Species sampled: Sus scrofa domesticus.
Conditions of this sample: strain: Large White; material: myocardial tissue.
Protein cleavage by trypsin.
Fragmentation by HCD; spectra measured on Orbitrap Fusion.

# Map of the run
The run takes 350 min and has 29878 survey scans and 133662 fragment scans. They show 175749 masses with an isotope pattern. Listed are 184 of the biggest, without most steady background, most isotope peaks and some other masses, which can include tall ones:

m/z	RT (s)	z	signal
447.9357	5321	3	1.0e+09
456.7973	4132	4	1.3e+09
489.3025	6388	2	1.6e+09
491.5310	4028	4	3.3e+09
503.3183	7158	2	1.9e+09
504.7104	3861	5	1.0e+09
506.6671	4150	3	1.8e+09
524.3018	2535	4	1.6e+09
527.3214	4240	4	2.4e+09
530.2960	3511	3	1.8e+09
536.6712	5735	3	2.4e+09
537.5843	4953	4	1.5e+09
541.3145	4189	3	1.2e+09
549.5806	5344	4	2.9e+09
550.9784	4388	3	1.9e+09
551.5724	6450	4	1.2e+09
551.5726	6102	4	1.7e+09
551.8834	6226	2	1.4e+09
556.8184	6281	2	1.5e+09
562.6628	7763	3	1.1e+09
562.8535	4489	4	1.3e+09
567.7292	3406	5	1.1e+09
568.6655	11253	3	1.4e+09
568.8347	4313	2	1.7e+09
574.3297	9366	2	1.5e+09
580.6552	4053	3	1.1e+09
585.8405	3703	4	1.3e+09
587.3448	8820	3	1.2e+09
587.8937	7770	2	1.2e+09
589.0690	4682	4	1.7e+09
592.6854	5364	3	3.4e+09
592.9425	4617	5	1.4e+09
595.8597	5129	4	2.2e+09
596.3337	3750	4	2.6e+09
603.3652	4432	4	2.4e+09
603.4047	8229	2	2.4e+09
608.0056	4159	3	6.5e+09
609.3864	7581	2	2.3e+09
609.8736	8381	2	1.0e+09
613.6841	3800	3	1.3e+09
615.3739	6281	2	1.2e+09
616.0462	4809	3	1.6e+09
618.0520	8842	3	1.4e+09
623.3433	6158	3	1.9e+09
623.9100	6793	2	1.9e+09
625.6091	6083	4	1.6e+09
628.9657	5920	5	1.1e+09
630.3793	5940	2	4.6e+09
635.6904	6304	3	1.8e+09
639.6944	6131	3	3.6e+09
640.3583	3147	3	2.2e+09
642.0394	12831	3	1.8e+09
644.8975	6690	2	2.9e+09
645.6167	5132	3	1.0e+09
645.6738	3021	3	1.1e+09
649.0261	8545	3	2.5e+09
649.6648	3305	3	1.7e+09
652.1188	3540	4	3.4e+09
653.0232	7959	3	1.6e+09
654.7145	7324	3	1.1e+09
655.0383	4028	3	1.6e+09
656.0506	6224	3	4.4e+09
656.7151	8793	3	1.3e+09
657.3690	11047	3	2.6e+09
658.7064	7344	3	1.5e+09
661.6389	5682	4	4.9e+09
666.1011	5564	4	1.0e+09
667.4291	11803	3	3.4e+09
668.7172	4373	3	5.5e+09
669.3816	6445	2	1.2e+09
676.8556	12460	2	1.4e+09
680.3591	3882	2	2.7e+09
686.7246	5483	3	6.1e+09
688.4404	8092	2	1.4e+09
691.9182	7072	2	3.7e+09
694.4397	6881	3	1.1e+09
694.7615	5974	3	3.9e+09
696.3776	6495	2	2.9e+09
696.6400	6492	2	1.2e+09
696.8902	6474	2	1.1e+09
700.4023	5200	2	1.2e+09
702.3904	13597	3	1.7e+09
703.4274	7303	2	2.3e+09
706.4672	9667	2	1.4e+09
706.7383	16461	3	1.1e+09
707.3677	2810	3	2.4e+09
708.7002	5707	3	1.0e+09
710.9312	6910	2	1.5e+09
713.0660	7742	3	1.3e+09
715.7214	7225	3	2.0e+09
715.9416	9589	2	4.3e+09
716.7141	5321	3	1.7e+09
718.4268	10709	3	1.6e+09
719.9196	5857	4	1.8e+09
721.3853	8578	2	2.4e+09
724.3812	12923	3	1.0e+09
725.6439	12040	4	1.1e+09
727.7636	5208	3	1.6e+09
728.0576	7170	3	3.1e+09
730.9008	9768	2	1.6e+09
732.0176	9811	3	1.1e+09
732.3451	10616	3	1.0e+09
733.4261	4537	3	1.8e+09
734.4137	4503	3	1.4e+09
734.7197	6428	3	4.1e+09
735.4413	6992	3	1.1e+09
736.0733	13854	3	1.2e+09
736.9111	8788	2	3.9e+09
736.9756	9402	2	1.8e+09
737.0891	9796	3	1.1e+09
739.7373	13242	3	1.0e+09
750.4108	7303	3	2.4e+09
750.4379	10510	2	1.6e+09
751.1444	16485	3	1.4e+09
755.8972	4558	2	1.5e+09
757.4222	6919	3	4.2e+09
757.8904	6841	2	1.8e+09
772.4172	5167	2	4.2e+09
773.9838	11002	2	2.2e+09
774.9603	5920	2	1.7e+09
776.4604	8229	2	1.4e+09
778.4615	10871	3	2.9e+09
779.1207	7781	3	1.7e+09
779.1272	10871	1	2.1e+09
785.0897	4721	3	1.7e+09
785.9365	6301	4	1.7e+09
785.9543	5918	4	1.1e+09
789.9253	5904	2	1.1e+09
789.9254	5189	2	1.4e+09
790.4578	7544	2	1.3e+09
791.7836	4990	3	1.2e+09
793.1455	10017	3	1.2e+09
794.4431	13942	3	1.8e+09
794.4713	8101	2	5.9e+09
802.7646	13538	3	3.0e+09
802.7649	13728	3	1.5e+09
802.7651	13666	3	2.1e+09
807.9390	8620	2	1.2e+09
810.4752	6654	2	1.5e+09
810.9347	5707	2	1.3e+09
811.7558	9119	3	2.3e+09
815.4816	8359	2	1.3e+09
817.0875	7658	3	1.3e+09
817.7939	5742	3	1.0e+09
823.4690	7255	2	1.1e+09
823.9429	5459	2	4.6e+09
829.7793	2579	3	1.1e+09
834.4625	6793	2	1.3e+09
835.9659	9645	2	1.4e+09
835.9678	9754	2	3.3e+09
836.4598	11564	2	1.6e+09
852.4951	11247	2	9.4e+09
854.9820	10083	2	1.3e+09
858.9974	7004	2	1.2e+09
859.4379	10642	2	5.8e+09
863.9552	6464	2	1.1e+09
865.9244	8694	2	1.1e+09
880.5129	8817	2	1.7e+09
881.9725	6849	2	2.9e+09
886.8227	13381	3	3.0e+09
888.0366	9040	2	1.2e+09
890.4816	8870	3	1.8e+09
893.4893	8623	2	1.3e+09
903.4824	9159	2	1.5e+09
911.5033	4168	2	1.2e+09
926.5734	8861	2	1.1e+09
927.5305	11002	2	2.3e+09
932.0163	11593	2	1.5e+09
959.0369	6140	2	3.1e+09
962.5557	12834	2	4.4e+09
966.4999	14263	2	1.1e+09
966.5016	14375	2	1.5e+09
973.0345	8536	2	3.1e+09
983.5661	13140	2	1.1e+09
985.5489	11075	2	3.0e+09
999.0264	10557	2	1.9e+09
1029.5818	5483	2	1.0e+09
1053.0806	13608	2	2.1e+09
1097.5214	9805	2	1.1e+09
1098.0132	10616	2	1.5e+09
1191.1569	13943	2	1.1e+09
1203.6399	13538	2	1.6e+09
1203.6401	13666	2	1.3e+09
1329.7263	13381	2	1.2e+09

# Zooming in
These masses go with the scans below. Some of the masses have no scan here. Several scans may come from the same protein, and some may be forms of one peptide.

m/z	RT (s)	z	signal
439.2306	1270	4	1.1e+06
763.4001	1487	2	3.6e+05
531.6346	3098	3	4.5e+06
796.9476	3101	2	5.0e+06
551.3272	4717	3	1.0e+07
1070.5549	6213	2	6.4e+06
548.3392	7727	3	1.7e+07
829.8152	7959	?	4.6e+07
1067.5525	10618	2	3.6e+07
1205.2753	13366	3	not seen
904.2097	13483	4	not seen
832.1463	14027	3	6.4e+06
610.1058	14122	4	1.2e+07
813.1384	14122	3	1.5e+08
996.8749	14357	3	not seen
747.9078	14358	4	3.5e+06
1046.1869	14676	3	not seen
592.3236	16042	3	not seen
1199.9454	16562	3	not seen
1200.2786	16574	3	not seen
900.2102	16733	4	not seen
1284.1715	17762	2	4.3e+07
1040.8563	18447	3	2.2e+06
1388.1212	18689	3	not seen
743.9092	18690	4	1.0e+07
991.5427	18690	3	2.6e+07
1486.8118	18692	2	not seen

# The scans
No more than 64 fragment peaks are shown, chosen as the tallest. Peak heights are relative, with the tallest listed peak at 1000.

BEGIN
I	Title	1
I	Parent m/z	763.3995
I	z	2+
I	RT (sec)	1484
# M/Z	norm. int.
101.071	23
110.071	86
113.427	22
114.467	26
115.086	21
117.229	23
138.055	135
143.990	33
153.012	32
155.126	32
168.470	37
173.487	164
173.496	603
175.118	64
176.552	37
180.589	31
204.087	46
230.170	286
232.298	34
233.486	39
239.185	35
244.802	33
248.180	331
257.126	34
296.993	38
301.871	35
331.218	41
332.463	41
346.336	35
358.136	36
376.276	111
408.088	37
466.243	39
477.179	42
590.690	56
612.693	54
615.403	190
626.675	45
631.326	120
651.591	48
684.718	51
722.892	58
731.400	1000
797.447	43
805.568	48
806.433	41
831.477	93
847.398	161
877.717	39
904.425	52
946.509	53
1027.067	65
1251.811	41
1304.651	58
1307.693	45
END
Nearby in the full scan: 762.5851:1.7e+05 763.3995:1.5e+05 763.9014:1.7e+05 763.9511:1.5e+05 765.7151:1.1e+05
Matched peaks: 376.276 = y1 | 331.218 = b1 | 631.326 = b4 | 847.398 = b6 | 904.425 = b7 | 615.403 = y4-CH4SO | 831.477 = y6-CH4SO | 946.509 = y7-CH4SO | 731.400 = precursor-CH4SO²⁺ | 230.170 = intact tag
Top hit: (+229.16)-TNADTDGM(+15.99)VK(+229.16)
Conf.: likely, 75%
Also possible: none in contention

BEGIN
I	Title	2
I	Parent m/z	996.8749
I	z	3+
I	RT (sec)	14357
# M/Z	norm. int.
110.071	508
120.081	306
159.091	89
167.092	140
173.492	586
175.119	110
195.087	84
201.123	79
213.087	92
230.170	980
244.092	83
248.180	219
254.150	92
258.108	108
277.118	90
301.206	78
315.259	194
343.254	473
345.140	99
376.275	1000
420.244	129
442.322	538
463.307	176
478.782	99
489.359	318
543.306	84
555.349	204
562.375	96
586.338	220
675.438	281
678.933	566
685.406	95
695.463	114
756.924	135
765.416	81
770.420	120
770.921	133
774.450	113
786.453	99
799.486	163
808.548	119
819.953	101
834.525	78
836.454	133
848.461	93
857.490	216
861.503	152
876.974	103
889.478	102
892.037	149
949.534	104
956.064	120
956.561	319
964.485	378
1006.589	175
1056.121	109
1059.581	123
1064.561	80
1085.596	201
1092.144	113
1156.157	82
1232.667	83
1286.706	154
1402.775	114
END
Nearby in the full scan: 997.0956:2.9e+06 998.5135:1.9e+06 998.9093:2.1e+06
Matched peaks: 376.275 = y1 | 463.307 = y2 | 562.375 = y3 | 343.254 = b1 | 586.338 = b4 | 685.406 = b5 | 786.453 = b6 | 857.490 = b7 | 956.561 = b8 | 1085.596 = b9 | 1232.667 = b10 | 1402.775 = b12 | 770.420 = b13²⁺ | 819.953 = b14²⁺ | 848.461 = b15²⁺ | 876.974 = b16²⁺ | 774.450 = y5-CH4SO | 889.478 = y6-CH4SO | 1059.581 = y8-CH4SO | 1286.706 = y11-CH4SO | 315.259 = a1 | 244.092 = internal GAD | 110.071 = immonium H | 120.081 = immonium F | 230.170 = intact tag | 770.921 = b13²⁺ 13C
Top hit: (+229.16)-LGADVTAVEFLGHVGGIGIDM(+15.99)EVSK(+229.16)
Conf.: near certain, 99%
Also possible: none in contention

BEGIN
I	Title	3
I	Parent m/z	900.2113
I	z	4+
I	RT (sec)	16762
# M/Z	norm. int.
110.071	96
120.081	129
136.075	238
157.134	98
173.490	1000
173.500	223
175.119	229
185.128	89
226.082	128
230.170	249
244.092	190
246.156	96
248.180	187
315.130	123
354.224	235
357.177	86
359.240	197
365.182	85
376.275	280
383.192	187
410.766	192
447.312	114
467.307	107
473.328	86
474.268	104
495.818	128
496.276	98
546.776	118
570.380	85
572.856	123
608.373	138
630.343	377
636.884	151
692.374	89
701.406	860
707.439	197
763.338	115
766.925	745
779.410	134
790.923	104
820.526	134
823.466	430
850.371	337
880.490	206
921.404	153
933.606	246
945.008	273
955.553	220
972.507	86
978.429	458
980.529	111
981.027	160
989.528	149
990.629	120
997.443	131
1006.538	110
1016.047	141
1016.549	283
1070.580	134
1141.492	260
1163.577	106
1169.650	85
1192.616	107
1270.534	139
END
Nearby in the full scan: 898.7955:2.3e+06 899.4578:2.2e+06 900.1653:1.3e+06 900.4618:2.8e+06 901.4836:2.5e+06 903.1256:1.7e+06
Matched peaks: 175.119 = y1 | 246.156 = y2 | 359.240 = y3 | 474.268 = y4 | 763.338 = y6 | 850.371 = y7 | 921.404 = y8 | 978.429 = y9 | 1141.492 = y10 | 1270.534 = y11 | 570.380 = b4 | 707.439 = b5 | 354.224 = b5²⁺ | 820.526 = b6 | 410.766 = b6²⁺ | 933.606 = b7 | 467.307 = b7²⁺ | 990.629 = b8 | 495.818 = b8²⁺ | 572.856 = b10²⁺ | 608.373 = b11²⁺ | 636.884 = b12²⁺ | 701.406 = b13²⁺ | 766.925 = b14²⁺ | 823.466 = b15²⁺ | 880.490 = b16²⁺ | 945.008 = b17²⁺ | 980.529 = b18²⁺ | 1016.047 = b19²⁺ | 157.134 = internal AL-CO | 185.128 = internal AL | 226.082 = internal NE-H2O | 244.092 = internal NE | 315.130 = internal NEA | 357.177 = internal INE | 110.071 = immonium H | 136.075 = immonium Y | 230.170 = intact tag | 981.027 = b18²⁺ 13C | 1016.549 = b19²⁺ 13C
Top hit: (+229.16)-VLGAHIIGPGAGEMINEAALALEYGASC(+57.02)EDIAR
Conf.: near certain, 99%
Also possible: none in contention

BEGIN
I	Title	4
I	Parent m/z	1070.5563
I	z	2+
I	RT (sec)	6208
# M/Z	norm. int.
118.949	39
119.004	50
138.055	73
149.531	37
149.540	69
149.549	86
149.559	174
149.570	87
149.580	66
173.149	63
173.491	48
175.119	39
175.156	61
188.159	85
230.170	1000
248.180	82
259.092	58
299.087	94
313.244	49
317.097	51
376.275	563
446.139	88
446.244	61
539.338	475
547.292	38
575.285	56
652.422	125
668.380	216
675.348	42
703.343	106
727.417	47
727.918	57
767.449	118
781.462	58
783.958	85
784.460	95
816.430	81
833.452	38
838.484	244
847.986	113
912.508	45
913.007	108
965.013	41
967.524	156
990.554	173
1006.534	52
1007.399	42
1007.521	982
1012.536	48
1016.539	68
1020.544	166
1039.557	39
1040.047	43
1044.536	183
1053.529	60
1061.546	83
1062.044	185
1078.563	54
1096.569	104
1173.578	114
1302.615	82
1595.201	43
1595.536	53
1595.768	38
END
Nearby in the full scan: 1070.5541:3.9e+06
Matched peaks: 376.275 = y1 | 539.338 = y2 | 668.380 = y3 | 781.462 = y4 | 838.484 = y5 | 967.524 = y6 | 1096.569 = y7 | 446.244 = b2 | 575.285 = b3 | 703.343 = b4 | 816.430 = b5 | 1044.536 = b6 | 1173.578 = b7 | 1302.615 = b8 | 1078.563 = y7-H2O | 547.292 = a3 | 675.348 = a4 | 1016.539 = a6 | 1061.546 = precursor-H2O²⁺ | 1062.044 = precursor-NH3²⁺ | 230.170 = intact tag
Top hit: (+229.16)-SEEQLK(+100.02)EEGIEYK(+229.16)
Conf.: very likely, 90%
Also possible: none in contention

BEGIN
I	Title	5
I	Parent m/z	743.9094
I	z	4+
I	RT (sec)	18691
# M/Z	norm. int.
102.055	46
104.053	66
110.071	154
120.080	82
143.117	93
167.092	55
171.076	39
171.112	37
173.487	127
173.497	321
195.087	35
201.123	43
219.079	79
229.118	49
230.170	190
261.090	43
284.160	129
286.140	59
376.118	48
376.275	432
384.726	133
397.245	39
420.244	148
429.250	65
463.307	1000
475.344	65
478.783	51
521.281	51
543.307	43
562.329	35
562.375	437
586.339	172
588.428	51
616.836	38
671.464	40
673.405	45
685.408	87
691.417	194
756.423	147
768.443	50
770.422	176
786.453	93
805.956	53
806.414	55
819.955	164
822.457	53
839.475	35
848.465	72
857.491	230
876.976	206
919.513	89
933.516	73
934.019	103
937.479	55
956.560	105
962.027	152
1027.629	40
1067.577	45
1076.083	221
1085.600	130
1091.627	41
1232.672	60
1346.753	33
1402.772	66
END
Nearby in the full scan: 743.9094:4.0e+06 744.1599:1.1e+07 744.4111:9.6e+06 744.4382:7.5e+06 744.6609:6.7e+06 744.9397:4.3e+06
Against scan 2, this peptide measures about 15.99 Da lighter. The peaks in common include scan 2's b12, b13²⁺, b14²⁺, b15²⁺, b16²⁺, y1, y2 and y3.
Matched peaks: 376.275 = y1 | 463.307 = y2 | 562.375 = y3 | 691.417 = y4 | 822.457 = y5 | 937.479 = y6 | 586.339 = b4 | 685.408 = b5 | 786.453 = b6 | 857.491 = b7 | 956.560 = b8 | 1085.600 = b9 | 1232.672 = b10 | 1402.772 = b12 | 770.422 = b13²⁺ | 819.955 = b14²⁺ | 848.465 = b15²⁺ | 876.976 = b16²⁺ | 933.516 = b17²⁺ | 962.027 = b18²⁺ | 1076.083 = b20²⁺ | 673.405 = y4-H2O | 768.443 = b6-H2O | 839.475 = b7-H2O | 143.117 = internal AV-CO | 167.092 = internal GH-CO | 171.112 = internal AV | 195.087 = internal GH | 201.123 = internal VT | 229.118 = internal VE | 261.090 = internal ME | 286.140 = internal ADV | 376.118 = internal DME | 102.055 = immonium E | 104.053 = immonium M | 110.071 = immonium H | 120.080 = immonium F | 230.170 = intact tag | 934.019 = b17²⁺ 13C
Top hit: (+229.16)-LGADVTAVEFLGHVGGIGIDMEVSK(+229.16)
Conf.: near certain, 99%
Also possible: none in contention

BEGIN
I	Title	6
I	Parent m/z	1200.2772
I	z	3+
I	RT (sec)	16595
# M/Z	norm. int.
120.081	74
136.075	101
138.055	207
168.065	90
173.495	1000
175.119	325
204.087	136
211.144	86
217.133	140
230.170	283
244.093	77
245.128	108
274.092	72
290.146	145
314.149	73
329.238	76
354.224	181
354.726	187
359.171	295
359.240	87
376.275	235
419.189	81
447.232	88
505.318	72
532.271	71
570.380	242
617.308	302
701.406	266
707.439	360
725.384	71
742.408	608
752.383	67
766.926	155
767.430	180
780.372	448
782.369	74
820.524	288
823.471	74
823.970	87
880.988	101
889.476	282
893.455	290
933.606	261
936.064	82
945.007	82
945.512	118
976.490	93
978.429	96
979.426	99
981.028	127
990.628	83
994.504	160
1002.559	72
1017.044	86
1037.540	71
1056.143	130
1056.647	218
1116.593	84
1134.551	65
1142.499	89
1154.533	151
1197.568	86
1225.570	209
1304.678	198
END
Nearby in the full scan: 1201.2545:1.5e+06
Matched peaks: 175.119 = y1 | 359.240 = y3 | 978.429 = y9 | 329.238 = b1 | 570.380 = b4 | 707.439 = b5 | 354.224 = b5²⁺ | 820.524 = b6 | 933.606 = b7 | 990.628 = b8 | 701.406 = b13²⁺ | 766.926 = b14²⁺ | 823.471 = b15²⁺ | 945.007 = b17²⁺ | 1154.533 = y21-H2O²⁺ | 136.075 = immonium Y | 230.170 = intact tag | 354.726 = b5²⁺ 13C | 767.430 = b14²⁺ 13C | 823.970 = b15²⁺ 13C | 945.512 = b17²⁺ 13C | 979.426 = y9 13C
Top hit: (+229.16)-VLGAHIIGPGAGEMINEAALALEYGASC(+57.02)EDIAR picked at isotope +1
Conf.: toss-up, 60%
Also possible: (+229.16)-VLGAHIIGPGAGEMIN(+0.98)EAALALEYGASC(+57.02)EDIAR, long shot, 30%
Either deamidation, or the instrument picked a heavier isotope.

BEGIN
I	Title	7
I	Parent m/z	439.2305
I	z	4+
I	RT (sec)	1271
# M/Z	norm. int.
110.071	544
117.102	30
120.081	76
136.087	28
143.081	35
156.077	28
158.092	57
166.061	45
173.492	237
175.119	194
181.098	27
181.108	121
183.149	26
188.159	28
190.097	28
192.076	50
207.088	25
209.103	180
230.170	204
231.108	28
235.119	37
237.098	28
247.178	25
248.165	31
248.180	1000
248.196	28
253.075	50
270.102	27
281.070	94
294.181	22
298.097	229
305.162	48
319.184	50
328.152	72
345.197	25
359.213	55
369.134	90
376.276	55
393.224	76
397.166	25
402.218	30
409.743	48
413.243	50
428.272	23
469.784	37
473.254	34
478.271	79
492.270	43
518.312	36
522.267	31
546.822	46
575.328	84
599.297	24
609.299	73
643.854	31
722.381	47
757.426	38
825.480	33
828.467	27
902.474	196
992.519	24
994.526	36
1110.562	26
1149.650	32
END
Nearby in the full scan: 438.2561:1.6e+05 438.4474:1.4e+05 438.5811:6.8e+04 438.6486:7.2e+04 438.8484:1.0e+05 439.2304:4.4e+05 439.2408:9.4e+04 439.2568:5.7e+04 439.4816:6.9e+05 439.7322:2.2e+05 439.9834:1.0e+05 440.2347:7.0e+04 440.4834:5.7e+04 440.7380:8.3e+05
Matched peaks: 175.119 = y1 | 393.224 = y3 | 522.267 = y4 | 609.299 = y5 | 722.381 = y6 | 158.092 = y1-NH3 | 305.162 = y2-NH3 | 902.474 = y8-H2O | 1110.562 = y10-H2O | 369.134 = internal C(+57.02)HA | 110.071 = immonium H | 120.081 = immonium F | 230.170 = intact tag
Top hit: (+229.16)-VC(+57.02)HAHPTLSEAFR
Conf.: very likely, 85%
Also possible: none in contention

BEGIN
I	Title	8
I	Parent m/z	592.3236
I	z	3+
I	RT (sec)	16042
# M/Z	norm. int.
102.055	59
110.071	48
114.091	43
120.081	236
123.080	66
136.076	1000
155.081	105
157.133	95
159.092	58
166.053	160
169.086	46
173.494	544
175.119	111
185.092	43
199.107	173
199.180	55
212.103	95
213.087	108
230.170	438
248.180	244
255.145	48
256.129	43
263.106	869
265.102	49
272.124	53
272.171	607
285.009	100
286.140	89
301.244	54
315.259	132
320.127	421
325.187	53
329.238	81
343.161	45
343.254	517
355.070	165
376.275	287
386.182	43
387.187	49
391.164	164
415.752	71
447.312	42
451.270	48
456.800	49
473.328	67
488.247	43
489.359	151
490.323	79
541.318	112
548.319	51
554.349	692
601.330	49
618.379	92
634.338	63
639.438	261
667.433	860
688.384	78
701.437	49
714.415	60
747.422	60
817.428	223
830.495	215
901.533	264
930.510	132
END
Matched peaks: 166.053 = y1 | 263.106 = y2 | 320.127 = y3 | 391.164 = y4 | 343.254 = b1 | 554.349 = b3 | 667.433 = b4 | 830.495 = b5 | 901.533 = b6 | 102.055 = y1-CH4SO | 199.107 = y2-CH4SO | 256.129 = y3-CH4SO | 315.259 = a1 | 639.438 = a4 | 155.081 = internal GP | 212.103 = internal PN | 272.124 = internal GDV | 286.140 = internal IGD | 325.187 = internal PNI | 488.247 = internal PNIY | 136.076 = immonium Y | 230.170 = intact tag
Top hit: (+229.16)-IPNIYAIGDVVAGPM(+15.99)
Conf.: near certain, 98%
Also possible: none in contention

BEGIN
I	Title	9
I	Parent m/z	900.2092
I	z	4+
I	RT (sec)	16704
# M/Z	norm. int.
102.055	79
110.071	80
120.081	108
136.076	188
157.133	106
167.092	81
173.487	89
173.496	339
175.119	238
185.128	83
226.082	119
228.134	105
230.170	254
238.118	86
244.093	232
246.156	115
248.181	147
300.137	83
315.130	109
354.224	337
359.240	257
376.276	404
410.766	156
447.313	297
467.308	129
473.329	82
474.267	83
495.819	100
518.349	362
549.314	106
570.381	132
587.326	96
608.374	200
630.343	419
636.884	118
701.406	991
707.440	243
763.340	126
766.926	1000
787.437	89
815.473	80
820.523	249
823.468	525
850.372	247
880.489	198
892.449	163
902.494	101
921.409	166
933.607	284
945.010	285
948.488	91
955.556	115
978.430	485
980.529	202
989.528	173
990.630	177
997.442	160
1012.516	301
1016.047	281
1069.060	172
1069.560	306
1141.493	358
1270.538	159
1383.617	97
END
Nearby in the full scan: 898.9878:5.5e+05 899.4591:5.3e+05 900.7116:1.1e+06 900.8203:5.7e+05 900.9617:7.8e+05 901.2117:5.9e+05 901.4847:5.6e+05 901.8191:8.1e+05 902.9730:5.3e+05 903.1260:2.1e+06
The same precursor as scan 3. The peaks in common include that scan's y3, y4, y6, y7, y8, y9, y10 and y11.
Matched peaks: 175.119 = y1 | 246.156 = y2 | 359.240 = y3 | 474.267 = y4 | 763.340 = y6 | 850.372 = y7 | 921.409 = y8 | 978.430 = y9 | 1141.493 = y10 | 1270.538 = y11 | 1383.617 = y12 | 570.381 = b4 | 707.440 = b5 | 354.224 = b5²⁺ | 820.523 = b6 | 410.766 = b6²⁺ | 933.607 = b7 | 467.308 = b7²⁺ | 990.630 = b8 | 495.819 = b8²⁺ | 608.374 = b11²⁺ | 636.884 = b12²⁺ | 701.406 = b13²⁺ | 766.926 = b14²⁺ | 823.468 = b15²⁺ | 880.489 = b16²⁺ | 945.010 = b17²⁺ | 980.529 = b18²⁺ | 1016.047 = b19²⁺ | 157.133 = internal AL-CO | 185.128 = internal AL | 226.082 = internal NE-H2O | 228.134 = internal IN | 244.093 = internal NE | 315.130 = internal NEA | 102.055 = immonium E | 110.071 = immonium H | 136.076 = immonium Y | 230.170 = intact tag
Top hit: (+229.16)-VLGAHIIGPGAGEMINEAALALEYGASC(+57.02)EDIAR
Conf.: near certain, 99%
Also possible: none in contention

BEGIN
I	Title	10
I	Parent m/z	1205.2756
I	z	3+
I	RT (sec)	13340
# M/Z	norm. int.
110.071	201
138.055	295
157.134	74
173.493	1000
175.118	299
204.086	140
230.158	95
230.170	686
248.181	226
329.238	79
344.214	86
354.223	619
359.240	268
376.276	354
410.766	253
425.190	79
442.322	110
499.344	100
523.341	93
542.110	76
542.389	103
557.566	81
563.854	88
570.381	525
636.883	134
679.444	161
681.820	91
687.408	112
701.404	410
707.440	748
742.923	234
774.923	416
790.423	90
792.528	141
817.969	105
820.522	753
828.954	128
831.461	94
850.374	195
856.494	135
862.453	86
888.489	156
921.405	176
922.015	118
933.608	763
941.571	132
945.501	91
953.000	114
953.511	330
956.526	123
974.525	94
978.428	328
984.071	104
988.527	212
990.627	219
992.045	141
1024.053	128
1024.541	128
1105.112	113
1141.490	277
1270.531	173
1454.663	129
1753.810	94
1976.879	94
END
Relative to scan 3, the neutral mass is about 15.99 Da heavier. Shared peaks include scan 3's b13²⁺, y1, y3, y7, y8, y9, y10 and y11. Shifted by that mass, divided by the ion's charge: that scan's b14²⁺ to 774.923, b15²⁺ to 831.461, b16²⁺ to 888.489, b17²⁺ to 953.000, b18²⁺ to 988.527.
Matched peaks: 175.118 = y1 | 359.240 = y3 | 850.374 = y7 | 921.405 = y8 | 978.428 = y9 | 1141.490 = y10 | 1270.531 = y11 | 1454.663 = y13 | 329.238 = b1 | 442.322 = b2 | 499.344 = b3 | 570.381 = b4 | 707.440 = b5 | 354.223 = b5²⁺ | 820.522 = b6 | 410.766 = b6²⁺ | 933.608 = b7 | 990.627 = b8 | 636.883 = b12²⁺ | 701.404 = b13²⁺ | 774.923 = b14²⁺ | 831.461 = b15²⁺ | 888.489 = b16²⁺ | 953.000 = b17²⁺ | 988.527 = b18²⁺ | 1024.053 = b19²⁺ | 563.854 = b10-H2O²⁺ | 542.389 = a4 | 679.444 = a5 | 792.528 = a6 | 110.071 = immonium H | 230.170 = intact tag
Top hit: (+229.16)-VLGAHIIGPGAGEM(+15.99)INEAALALEYGASC(+57.02)EDIAR
Conf.: near certain, 99%
Also possible: none in contention

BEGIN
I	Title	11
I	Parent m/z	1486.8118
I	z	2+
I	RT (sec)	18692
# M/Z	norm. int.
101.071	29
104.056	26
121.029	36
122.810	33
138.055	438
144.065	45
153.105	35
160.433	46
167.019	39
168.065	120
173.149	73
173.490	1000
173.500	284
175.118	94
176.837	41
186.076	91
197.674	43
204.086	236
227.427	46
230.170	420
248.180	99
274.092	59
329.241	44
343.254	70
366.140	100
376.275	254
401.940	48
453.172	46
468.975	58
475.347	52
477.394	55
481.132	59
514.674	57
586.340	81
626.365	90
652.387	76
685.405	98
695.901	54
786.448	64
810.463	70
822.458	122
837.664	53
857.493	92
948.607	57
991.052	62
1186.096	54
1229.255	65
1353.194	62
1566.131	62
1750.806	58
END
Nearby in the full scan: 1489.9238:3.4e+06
The same neutral mass as scan 5, in a different charge state and at about the same time. Recurring here: scan 5's b4, b5, b6, b7, y1 and y5.
Matched peaks: 376.275 = y1 | 822.458 = y5 | 343.254 = b1 | 586.340 = b4 | 685.405 = b5 | 786.448 = b6 | 857.493 = b7 | 230.170 = intact tag
Top hit: (+229.16)-LGADVTAVEFLGHVGGIGIDMEVSK(+229.16)
Conf.: very likely, 90%
Also possible: none in contention

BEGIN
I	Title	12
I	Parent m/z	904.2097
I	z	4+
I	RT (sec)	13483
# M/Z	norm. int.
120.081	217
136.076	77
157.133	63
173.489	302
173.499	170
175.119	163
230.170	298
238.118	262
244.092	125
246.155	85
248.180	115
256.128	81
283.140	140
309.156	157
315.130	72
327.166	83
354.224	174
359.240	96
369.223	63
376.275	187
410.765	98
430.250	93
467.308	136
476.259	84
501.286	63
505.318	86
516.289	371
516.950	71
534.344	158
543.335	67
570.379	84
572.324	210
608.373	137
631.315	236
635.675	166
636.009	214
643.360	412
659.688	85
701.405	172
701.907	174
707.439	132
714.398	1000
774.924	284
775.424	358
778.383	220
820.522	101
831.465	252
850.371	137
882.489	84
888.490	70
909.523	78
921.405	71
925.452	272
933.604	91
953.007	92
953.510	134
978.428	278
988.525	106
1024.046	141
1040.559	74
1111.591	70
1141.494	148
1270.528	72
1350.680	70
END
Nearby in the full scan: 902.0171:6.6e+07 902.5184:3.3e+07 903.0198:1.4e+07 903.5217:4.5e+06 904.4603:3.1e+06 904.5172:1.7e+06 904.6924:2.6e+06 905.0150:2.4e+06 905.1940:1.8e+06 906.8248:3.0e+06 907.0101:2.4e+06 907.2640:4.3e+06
The same neutral mass as scan 10, at another charge, but 2 min later. The peaks in common include that scan's b19²⁺, y1, y3, y7, y8, y9, y10 and y11.
Matched peaks: 175.119 = y1 | 246.155 = y2 | 359.240 = y3 | 850.371 = y7 | 921.405 = y8 | 978.428 = y9 | 1141.494 = y10 | 1270.528 = y11 | 570.379 = b4 | 707.439 = b5 | 354.224 = b5²⁺ | 820.522 = b6 | 410.765 = b6²⁺ | 933.604 = b7 | 467.308 = b7²⁺ | 608.373 = b11²⁺ | 701.405 = b13²⁺ | 774.924 = b14²⁺ | 831.465 = b15²⁺ | 888.490 = b16²⁺ | 953.007 = b17²⁺ | 988.525 = b18²⁺ | 1024.046 = b19²⁺ | 283.140 = internal GPGA | 315.130 = internal NEA | 136.076 = immonium Y | 230.170 = intact tag | 701.907 = b13²⁺ 13C | 775.424 = b14²⁺ 13C | 953.510 = b17²⁺ 13C
Top hit: (+229.16)-VLGAHIIGPGAGEM(+15.99)INEAALALEYGASC(+57.02)EDIAR
Conf.: near certain, 99%
Also possible: none in contention

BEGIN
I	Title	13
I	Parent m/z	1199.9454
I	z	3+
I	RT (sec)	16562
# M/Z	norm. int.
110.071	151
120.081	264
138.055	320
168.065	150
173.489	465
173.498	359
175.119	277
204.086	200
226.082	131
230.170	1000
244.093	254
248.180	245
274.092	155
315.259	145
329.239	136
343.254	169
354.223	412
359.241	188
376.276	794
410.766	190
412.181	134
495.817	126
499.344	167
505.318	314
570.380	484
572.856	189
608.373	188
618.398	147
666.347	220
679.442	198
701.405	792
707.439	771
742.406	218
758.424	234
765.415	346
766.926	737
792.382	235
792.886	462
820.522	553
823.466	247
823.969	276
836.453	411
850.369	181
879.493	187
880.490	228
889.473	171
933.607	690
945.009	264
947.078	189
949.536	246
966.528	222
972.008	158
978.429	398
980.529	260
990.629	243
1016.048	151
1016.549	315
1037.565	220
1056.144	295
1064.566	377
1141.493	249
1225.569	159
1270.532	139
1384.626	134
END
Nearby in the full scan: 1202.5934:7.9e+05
Same neutral mass as scan 3, in a different charge state, but 3 min earlier. Shared peaks include that scan's b18²⁺, b19²⁺, y1, y3, y7, y9, y10 and y11.
Matched peaks: 175.119 = y1 | 359.241 = y3 | 850.369 = y7 | 978.429 = y9 | 1141.493 = y10 | 1270.532 = y11 | 329.239 = b1 | 499.344 = b3 | 570.380 = b4 | 707.439 = b5 | 354.223 = b5²⁺ | 820.522 = b6 | 410.766 = b6²⁺ | 933.607 = b7 | 990.629 = b8 | 495.817 = b8²⁺ | 572.856 = b10²⁺ | 608.373 = b11²⁺ | 701.405 = b13²⁺ | 766.926 = b14²⁺ | 823.466 = b15²⁺ | 880.490 = b16²⁺ | 945.009 = b17²⁺ | 980.529 = b18²⁺ | 1016.048 = b19²⁺ | 972.008 = b18-NH3²⁺ | 679.442 = a5 | 226.082 = internal NE-H2O | 244.093 = internal NE | 412.181 = internal PGAGE | 110.071 = immonium H | 230.170 = intact tag | 823.969 = b15²⁺ 13C | 1016.549 = b19²⁺ 13C
Top hit: (+229.16)-VLGAHIIGPGAGEMINEAALALEYGASC(+57.02)EDIAR
Conf.: near certain, 99%
Also possible: none in contention

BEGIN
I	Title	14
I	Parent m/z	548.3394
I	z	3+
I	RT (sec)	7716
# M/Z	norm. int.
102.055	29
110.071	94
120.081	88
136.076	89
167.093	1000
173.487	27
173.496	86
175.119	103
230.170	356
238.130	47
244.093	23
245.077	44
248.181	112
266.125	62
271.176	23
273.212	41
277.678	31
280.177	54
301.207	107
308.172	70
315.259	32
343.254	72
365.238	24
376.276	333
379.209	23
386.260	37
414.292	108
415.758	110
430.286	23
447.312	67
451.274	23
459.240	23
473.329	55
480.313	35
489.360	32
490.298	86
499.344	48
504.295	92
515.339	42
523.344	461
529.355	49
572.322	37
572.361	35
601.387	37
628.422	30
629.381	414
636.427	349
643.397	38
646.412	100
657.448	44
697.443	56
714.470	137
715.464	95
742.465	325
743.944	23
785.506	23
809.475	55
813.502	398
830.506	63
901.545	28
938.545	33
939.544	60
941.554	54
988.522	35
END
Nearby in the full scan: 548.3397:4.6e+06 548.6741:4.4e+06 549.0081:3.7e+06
Matched peaks: 376.276 = y1 | 523.344 = y2 | 636.427 = y3 | 830.506 = y4 | 415.758 = y4²⁺ | 901.545 = y5 | 451.274 = y5²⁺ | 301.207 = b1 | 414.292 = b2 | 515.339 = b3 | 572.361 = b4 | 629.381 = b5 | 742.465 = b6 | 813.502 = b7 | 504.295 = b8²⁺ | 273.212 = a1 | 601.387 = a5 | 714.470 = a6 | 785.506 = a7 | 238.130 = internal AH(+57.02)-CO | 266.125 = internal AH(+57.02) | 280.177 = internal H(+57.02)L-CO | 308.172 = internal H(+57.02)L | 379.209 = internal IAH(+57.02) | 110.071 = immonium H | 120.081 = immonium F | 230.170 = intact tag
Top hit: (+229.16)-ALTGGIAH(+57.02)LFK(+229.16)
Conf.: very likely, 90%
Also possible: none in contention

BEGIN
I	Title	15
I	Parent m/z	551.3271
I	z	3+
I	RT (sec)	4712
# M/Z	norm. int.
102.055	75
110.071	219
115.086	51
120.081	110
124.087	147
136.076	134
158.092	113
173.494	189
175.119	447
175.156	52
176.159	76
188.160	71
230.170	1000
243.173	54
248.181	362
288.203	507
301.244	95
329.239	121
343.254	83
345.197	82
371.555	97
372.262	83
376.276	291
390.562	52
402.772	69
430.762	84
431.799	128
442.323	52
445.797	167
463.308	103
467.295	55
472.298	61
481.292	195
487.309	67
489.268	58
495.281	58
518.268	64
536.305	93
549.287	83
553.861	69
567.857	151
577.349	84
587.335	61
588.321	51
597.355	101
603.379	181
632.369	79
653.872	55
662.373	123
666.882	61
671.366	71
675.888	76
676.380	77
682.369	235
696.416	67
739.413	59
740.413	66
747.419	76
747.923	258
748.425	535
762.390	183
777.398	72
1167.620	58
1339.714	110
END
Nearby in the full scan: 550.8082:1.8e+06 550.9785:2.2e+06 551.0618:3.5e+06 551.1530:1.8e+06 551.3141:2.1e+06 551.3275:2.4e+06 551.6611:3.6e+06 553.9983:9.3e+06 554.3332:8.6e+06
Matched peaks: 175.119 = y1 | 518.268 = y5 | 762.390 = y7 | 662.373 = y10²⁺ | 329.239 = b1 | 372.262 = b3²⁺ | 445.797 = b4²⁺ | 567.857 = b6²⁺ | 603.379 = b7²⁺ | 158.092 = y1-NH3 | 301.244 = a1 | 120.081 = immonium F | 230.170 = intact tag
Top hit: (+229.16)-VGK(+229.16)FPFAANSR
Conf.: near certain, 99%
Also possible: none in contention

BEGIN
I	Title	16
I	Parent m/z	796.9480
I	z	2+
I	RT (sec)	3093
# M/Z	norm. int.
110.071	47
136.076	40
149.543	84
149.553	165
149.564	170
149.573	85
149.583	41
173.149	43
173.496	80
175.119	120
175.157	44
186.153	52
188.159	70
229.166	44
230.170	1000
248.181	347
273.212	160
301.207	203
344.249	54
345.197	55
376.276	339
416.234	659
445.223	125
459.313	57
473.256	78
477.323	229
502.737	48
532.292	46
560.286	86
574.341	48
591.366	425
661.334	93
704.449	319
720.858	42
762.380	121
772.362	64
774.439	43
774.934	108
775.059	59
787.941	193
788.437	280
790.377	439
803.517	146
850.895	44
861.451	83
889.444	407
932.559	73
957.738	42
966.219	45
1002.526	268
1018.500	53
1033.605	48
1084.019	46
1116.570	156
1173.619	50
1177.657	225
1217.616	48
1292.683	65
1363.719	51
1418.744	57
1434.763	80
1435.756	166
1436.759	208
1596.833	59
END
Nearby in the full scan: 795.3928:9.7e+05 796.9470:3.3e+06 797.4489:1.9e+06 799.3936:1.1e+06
Matched peaks: 376.276 = y1 | 477.323 = y2 | 591.366 = y3 | 704.449 = y4 | 803.517 = y5 | 932.559 = y6 | 1033.605 = y7 | 1177.657 = y9 | 1292.683 = y10 | 301.207 = b1 | 416.234 = b2 | 473.256 = b3 | 560.286 = b4 | 661.334 = b5 | 790.377 = b6 | 889.444 = b7 | 1002.526 = b8 | 1116.570 = b9 | 1217.616 = b10 | 459.313 = y2-H2O | 574.341 = y3-NH3 | 772.362 = b6-H2O | 273.212 = a1 | 532.292 = a4 | 762.380 = a6 | 861.451 = a7 | 787.941 = precursor-H2O²⁺ | 788.437 = precursor-NH3²⁺ | 230.170 = intact tag
Top hit: (+229.16)-ADGSTEVINTK(+229.16)
Conf.: near certain, 99%
Also possible: none in contention

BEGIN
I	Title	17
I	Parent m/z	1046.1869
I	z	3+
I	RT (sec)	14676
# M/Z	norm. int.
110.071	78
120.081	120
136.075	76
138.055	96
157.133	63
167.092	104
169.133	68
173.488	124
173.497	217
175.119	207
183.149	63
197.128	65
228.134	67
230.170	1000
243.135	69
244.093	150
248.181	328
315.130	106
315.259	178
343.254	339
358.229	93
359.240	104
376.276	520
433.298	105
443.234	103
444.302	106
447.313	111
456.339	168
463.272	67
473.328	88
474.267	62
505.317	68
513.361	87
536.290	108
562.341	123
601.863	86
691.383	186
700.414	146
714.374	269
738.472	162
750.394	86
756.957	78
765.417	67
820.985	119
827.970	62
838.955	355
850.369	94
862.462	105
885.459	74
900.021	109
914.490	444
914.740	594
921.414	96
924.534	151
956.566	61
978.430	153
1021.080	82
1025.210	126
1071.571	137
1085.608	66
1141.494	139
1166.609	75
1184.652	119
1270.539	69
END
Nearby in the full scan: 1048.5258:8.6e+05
Relative to scan 10, the neutral mass is about 477.27 Da lighter. Shared peaks include scan 10's y1, y3, y7, y8, y9, y10 and y11. Moved by the same mass: that scan's b6 to 343.254 (b1 here), b7 to 456.339 (b2 here), b8 to 513.361 (b3 here).
Matched peaks: 175.119 = y1 | 359.240 = y3 | 474.267 = y4 | 850.369 = y7 | 921.414 = y8 | 978.430 = y9 | 1141.494 = y10 | 1270.539 = y11 | 343.254 = b1 | 456.339 = b2 | 513.361 = b3 | 738.472 = b6 | 924.534 = b8 | 1071.571 = b9 | 1184.652 = b10 | 315.259 = a1 | 315.130 = internal NEA | 136.075 = immonium Y | 230.170 = intact tag
Top hit: (+229.16)-IIGPGAGEM(+15.99)INEAALALEYGASC(+57.02)EDIAR
Conf.: near certain, 99%
Also possible: none in contention

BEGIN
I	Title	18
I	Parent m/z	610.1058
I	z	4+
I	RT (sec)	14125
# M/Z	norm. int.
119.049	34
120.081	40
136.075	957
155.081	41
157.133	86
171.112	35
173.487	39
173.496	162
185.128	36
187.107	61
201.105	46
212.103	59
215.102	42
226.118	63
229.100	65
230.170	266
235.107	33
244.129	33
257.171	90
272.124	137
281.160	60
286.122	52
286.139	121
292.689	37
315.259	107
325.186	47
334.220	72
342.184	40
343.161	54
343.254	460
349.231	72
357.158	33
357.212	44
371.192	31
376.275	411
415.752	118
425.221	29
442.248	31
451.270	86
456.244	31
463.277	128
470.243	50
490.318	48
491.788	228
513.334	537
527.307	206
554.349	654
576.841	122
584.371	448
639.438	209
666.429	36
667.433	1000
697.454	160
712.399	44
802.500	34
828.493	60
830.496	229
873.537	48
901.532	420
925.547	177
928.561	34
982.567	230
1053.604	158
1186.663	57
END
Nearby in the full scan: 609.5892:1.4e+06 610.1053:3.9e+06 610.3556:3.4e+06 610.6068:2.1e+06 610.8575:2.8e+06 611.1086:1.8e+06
Compared with scan 8, this peptide measures about 662.45 Da heavier. The peaks in common include that scan's b1, b3, b4, b5 and b6. Moved by the same mass: that scan's y1 to 828.493 (y5 here), y2 to 925.547 (y6 here), y3 to 982.567 (y7 here), y4 to 1053.604 (y8 here).
Matched peaks: 376.275 = y1 | 513.334 = y2 | 257.171 = y2²⁺ | 584.371 = y3 | 292.689 = y3²⁺ | 697.454 = y4 | 349.231 = y4²⁺ | 828.493 = y5 | 925.547 = y6 | 463.277 = y6²⁺ | 982.567 = y7 | 491.788 = y7²⁺ | 1053.604 = y8 | 527.307 = y8²⁺ | 576.841 = y9²⁺ | 712.399 = y12²⁺ | 343.254 = b1 | 554.349 = b3 | 667.433 = b4 | 830.496 = b5 | 901.532 = b6 | 1186.663 = b9 | 315.259 = a1 | 639.438 = a4 | 802.500 = a5 | 873.537 = a6 | 155.081 = internal GP | 157.133 = internal AI-CO | 171.112 = internal IG | 185.128 = internal AI | 187.107 = internal DV-CO | 201.105 = internal PM-CO | 212.103 = internal PN | 215.102 = internal DV | 226.118 = internal AGP | 229.100 = internal PM | 235.107 = internal YA | 272.124 = internal GDV | 286.122 = internal GPM | 286.139 = internal IGD | 325.186 = internal PNI | 342.184 = internal PML | 357.158 = internal AGPM | 371.192 = internal GDVV | 136.075 = immonium Y | 230.170 = intact tag
Top hit: (+229.16)-IPNIYAIGDVVAGPMLAHK(+229.16)
Conf.: near certain, 99%
Also possible: none in contention

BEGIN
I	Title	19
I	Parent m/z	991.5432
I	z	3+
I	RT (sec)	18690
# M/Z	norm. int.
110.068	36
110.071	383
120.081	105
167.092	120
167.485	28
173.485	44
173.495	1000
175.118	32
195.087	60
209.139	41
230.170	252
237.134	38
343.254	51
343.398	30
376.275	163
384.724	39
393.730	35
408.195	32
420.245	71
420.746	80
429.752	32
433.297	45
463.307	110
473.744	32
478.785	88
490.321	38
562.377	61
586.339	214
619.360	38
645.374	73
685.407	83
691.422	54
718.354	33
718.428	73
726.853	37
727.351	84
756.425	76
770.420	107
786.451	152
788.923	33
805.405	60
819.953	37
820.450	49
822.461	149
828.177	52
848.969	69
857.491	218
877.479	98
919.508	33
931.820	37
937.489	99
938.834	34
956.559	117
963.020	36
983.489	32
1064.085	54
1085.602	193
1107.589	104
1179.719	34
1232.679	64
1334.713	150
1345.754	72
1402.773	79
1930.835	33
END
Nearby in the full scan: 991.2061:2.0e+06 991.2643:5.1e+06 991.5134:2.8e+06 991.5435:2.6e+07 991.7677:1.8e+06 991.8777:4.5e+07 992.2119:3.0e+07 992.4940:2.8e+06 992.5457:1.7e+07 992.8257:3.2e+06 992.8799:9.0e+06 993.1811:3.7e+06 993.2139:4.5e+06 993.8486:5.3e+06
The same neutral mass as scan 5, at another charge and at about the same time. Recurring here: that scan's b13²⁺, b14²⁺, y1, y2, y3, y4, y5 and y6.
Matched peaks: 376.275 = y1 | 463.307 = y2 | 562.377 = y3 | 691.422 = y4 | 822.461 = y5 | 937.489 = y6 | 1107.589 = y8 | 1334.713 = y11 | 343.254 = b1 | 586.339 = b4 | 685.407 = b5 | 786.451 = b6 | 857.491 = b7 | 956.559 = b8 | 1085.602 = b9 | 1232.679 = b10 | 1345.754 = b11 | 1402.773 = b12 | 770.420 = b13²⁺ | 819.953 = b14²⁺ | 167.092 = internal GH-CO | 195.087 = internal GH | 209.139 = internal HV-CO | 237.134 = internal HV | 110.071 = immonium H | 120.081 = immonium F | 230.170 = intact tag | 820.450 = b14²⁺ 13C
Top hit: (+229.16)-LGADVTAVEFLGHVGGIGIDMEVSK(+229.16)
Conf.: near certain, 99%
Also possible: none in contention

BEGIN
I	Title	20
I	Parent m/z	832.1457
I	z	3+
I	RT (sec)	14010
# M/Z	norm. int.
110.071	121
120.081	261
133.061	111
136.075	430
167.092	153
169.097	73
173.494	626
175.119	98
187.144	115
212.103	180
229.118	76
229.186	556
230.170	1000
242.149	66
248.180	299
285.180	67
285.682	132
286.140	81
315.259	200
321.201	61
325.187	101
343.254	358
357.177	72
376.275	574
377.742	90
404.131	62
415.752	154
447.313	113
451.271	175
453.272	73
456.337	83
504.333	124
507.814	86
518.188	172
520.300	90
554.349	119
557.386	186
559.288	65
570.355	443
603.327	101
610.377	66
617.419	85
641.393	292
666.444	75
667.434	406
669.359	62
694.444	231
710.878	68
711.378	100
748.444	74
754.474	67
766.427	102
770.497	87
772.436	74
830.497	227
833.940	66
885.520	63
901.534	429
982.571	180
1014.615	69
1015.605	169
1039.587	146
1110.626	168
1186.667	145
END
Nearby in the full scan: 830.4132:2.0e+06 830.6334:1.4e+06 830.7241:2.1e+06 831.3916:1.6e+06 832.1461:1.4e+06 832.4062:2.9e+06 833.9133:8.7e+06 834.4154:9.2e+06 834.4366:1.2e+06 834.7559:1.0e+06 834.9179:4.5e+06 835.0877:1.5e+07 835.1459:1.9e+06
Compared with scan 18, the neutral mass is about 57.02 Da heavier. The peaks in common include scan 18's b1, b3, b4, b5, b6, b9 and y1. Moved by the same mass, divided by the ion's charge: scan 18's y2 to 570.355, y2²⁺ to 285.682, y3 to 641.393, y3²⁺ to 321.201, y4 to 754.474.
Matched peaks: 376.275 = y1 | 570.355 = y2 | 285.682 = y2²⁺ | 641.393 = y3 | 321.201 = y3²⁺ | 754.474 = y4 | 377.742 = y4²⁺ | 885.520 = y5 | 982.571 = y6 | 1039.587 = y7 | 520.300 = y7²⁺ | 1110.626 = y8 | 343.254 = b1 | 554.349 = b3 | 667.434 = b4 | 830.497 = b5 | 901.534 = b6 | 1014.615 = b7 | 1186.667 = b9 | 315.259 = a1 | 212.103 = internal PN | 242.149 = internal AIG | 286.140 = internal IGD | 325.187 = internal PNI | 357.177 = internal AIGD | 559.288 = internal PNIYA | 110.071 = immonium H | 136.075 = immonium Y | 230.170 = intact tag
Top hit: (+229.16)-IPNIYAIGDVVAGPMLAH(+57.02)K(+229.16)
Conf.: very likely, 90%
Also possible: none in contention

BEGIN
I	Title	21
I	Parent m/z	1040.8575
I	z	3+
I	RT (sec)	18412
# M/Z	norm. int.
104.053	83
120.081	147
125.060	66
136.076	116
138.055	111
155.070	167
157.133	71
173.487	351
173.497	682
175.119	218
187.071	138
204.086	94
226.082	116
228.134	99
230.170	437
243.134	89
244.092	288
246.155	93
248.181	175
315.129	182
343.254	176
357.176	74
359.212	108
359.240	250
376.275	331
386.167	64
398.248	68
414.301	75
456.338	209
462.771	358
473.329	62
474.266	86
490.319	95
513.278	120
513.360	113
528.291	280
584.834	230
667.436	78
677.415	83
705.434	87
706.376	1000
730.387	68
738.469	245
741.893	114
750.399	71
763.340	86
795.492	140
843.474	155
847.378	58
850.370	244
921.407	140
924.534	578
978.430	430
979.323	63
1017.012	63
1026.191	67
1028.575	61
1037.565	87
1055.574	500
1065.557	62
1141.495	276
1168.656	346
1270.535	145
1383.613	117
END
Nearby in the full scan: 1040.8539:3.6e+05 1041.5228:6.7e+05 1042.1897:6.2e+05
Against scan 17, this peptide measures about 15.99 Da lighter. Shared peaks include that scan's y1, y3, y4, y7, y8, y9, y10 and y11. Moved by the same mass: scan 17's b9 to 1055.574, b10 to 1168.656.
Matched peaks: 175.119 = y1 | 246.155 = y2 | 359.240 = y3 | 474.266 = y4 | 763.340 = y6 | 850.370 = y7 | 921.407 = y8 | 978.430 = y9 | 1141.495 = y10 | 1270.535 = y11 | 1383.613 = y12 | 343.254 = b1 | 456.338 = b2 | 513.360 = b3 | 667.436 = b5 | 738.469 = b6 | 795.492 = b7 | 924.534 = b8 | 1055.574 = b9 | 1168.656 = b10 | 1037.565 = b9-H2O | 187.071 = internal GE | 226.082 = internal NE-H2O | 228.134 = internal IN | 243.134 = internal LE | 244.092 = internal NE | 315.129 = internal NEA | 357.176 = internal INE | 386.167 = internal NEAA | 104.053 = immonium M | 136.076 = immonium Y | 230.170 = intact tag
Top hit: (+229.16)-IIGPGAGEMINEAALALEYGASC(+57.02)EDIAR
Conf.: near certain, 99%
Also possible: none in contention

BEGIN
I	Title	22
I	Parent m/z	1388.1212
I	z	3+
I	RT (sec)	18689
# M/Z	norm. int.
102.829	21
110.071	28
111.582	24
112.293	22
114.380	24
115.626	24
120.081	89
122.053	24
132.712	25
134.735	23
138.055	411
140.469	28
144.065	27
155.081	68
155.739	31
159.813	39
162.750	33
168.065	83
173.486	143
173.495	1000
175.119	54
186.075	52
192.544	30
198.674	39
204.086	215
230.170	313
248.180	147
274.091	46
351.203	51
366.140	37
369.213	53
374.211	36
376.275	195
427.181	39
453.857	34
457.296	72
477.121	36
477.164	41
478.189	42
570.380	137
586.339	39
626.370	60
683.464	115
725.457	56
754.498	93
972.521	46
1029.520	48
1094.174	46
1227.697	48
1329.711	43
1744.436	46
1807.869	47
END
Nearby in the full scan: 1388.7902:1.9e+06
Matched peaks: 376.275 = y1 | 725.457 = y10²⁺ | 457.296 = b2 | 570.380 = b3 | 683.464 = b4 | 754.498 = b5 | 120.081 = immonium F | 230.170 = intact tag
Top hit: (+229.16)-NILIATGSEVTPFPGITIDEDTVVSSTGALSLK(+229.16)K(+229.16) picked at isotope +1
Conf.: toss-up, 60%
Also possible: none in contention

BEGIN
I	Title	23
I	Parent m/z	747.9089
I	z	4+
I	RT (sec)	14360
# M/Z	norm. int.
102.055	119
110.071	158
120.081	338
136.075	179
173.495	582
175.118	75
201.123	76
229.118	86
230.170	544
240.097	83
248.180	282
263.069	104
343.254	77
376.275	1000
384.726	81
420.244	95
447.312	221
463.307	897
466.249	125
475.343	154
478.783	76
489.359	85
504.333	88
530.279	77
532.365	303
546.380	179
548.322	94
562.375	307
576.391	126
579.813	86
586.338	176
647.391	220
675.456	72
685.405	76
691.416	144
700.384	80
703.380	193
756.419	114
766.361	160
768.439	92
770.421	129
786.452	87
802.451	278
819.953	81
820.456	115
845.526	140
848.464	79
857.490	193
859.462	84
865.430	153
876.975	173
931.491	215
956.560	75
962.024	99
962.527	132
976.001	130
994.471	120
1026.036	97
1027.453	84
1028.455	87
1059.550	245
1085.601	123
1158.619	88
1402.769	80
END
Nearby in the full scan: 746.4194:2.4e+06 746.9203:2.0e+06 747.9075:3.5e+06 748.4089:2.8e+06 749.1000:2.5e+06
Same neutral mass as scan 2, at another charge and at about the same time. The peaks in common include scan 2's b12, b13²⁺, b14²⁺, b15²⁺, b16²⁺, y1, y2 and y3.
Matched peaks: 376.275 = y1 | 463.307 = y2 | 562.375 = y3 | 691.416 = y4 | 343.254 = b1 | 586.338 = b4 | 685.405 = b5 | 786.452 = b6 | 857.490 = b7 | 956.560 = b8 | 1085.601 = b9 | 1402.769 = b12 | 770.421 = b13²⁺ | 819.953 = b14²⁺ | 848.464 = b15²⁺ | 876.975 = b16²⁺ | 962.024 = b18²⁺ | 768.439 = b6-H2O | 201.123 = internal VT | 229.118 = internal VE | 263.069 = internal DM(+15.99) | 102.055 = immonium E | 110.071 = immonium H | 120.081 = immonium F | 230.170 = intact tag | 820.456 = b14²⁺ 13C | 962.527 = b18²⁺ 13C
Top hit: (+229.16)-LGADVTAVEFLGHVGGIGIDM(+15.99)EVSK(+229.16)
Conf.: near certain, 99%
Also possible: none in contention

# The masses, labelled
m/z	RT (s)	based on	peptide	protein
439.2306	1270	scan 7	(+229.16)-VC(+57.02)HAHPTLSEAFR	DLD
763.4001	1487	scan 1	(+229.16)-TNADTDGM(+15.99)VK(+229.16) (uncertain)	DLD, if the peptide is right
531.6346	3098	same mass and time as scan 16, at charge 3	(+229.16)-ADGSTEVINTK(+229.16)	DLD
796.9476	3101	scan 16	(+229.16)-ADGSTEVINTK(+229.16)	DLD
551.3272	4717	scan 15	(+229.16)-VGK(+229.16)FPFAANSR	DLD
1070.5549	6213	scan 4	(+229.16)-SEEQLK(+100.02)EEGIEYK(+229.16)	DLD
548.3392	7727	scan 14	(+229.16)-ALTGGIAH(+57.02)LFK(+229.16)	DLD
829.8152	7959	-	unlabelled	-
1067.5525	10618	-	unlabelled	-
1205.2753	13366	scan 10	(+229.16)-VLGAHIIGPGAGEM(+15.99)INEAALALEYGASC(+57.02)EDIAR	DLD
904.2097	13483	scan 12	(+229.16)-VLGAHIIGPGAGEM(+15.99)INEAALALEYGASC(+57.02)EDIAR	DLD
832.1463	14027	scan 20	(+229.16)-IPNIYAIGDVVAGPMLAH(+57.02)K(+229.16)	DLD
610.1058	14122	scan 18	(+229.16)-IPNIYAIGDVVAGPMLAHK(+229.16)	DLD
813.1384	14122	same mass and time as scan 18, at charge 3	(+229.16)-IPNIYAIGDVVAGPMLAHK(+229.16)	DLD
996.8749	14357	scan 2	(+229.16)-LGADVTAVEFLGHVGGIGIDM(+15.99)EVSK(+229.16)	a variant or close relative of DLD
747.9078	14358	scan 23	(+229.16)-LGADVTAVEFLGHVGGIGIDM(+15.99)EVSK(+229.16)	a variant or close relative of DLD
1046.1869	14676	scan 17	(+229.16)-IIGPGAGEM(+15.99)INEAALALEYGASC(+57.02)EDIAR	DLD
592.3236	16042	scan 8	(+229.16)-IPNIYAIGDVVAGPM(+15.99)	DLD
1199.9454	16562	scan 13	(+229.16)-VLGAHIIGPGAGEMINEAALALEYGASC(+57.02)EDIAR	DLD
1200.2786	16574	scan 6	(+229.16)-VLGAHIIGPGAGEMINEAALALEYGASC(+57.02)EDIAR picked at isotope +1 (uncertain)	DLD
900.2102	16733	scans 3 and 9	(+229.16)-VLGAHIIGPGAGEMINEAALALEYGASC(+57.02)EDIAR	DLD
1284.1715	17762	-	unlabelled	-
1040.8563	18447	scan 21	(+229.16)-IIGPGAGEMINEAALALEYGASC(+57.02)EDIAR	DLD
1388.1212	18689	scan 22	(+229.16)-NILIATGSEVTPFPGITIDEDTVVSSTGALSLK(+229.16)K(+229.16) picked at isotope +1 (uncertain)	DLD, if the peptide is right
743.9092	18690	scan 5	(+229.16)-LGADVTAVEFLGHVGGIGIDMEVSK(+229.16)	a variant or close relative of DLD
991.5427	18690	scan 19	(+229.16)-LGADVTAVEFLGHVGGIGIDMEVSK(+229.16)	a variant or close relative of DLD
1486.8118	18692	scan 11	(+229.16)-LGADVTAVEFLGHVGGIGIDMEVSK(+229.16)	a variant or close relative of DLD

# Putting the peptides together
- Scans 2, 3, 4, 5, 6, 7, 8, 9, 10, 11, 12, 13, 14, 15, 16, 17, 18, 19, 20, 21 and 23: 10 peptides of Dihydrolipoyl dehydrogenase, mitochondrial (DLD, P09623) or of its close relatives. Scans 1 and 22 may belong here too.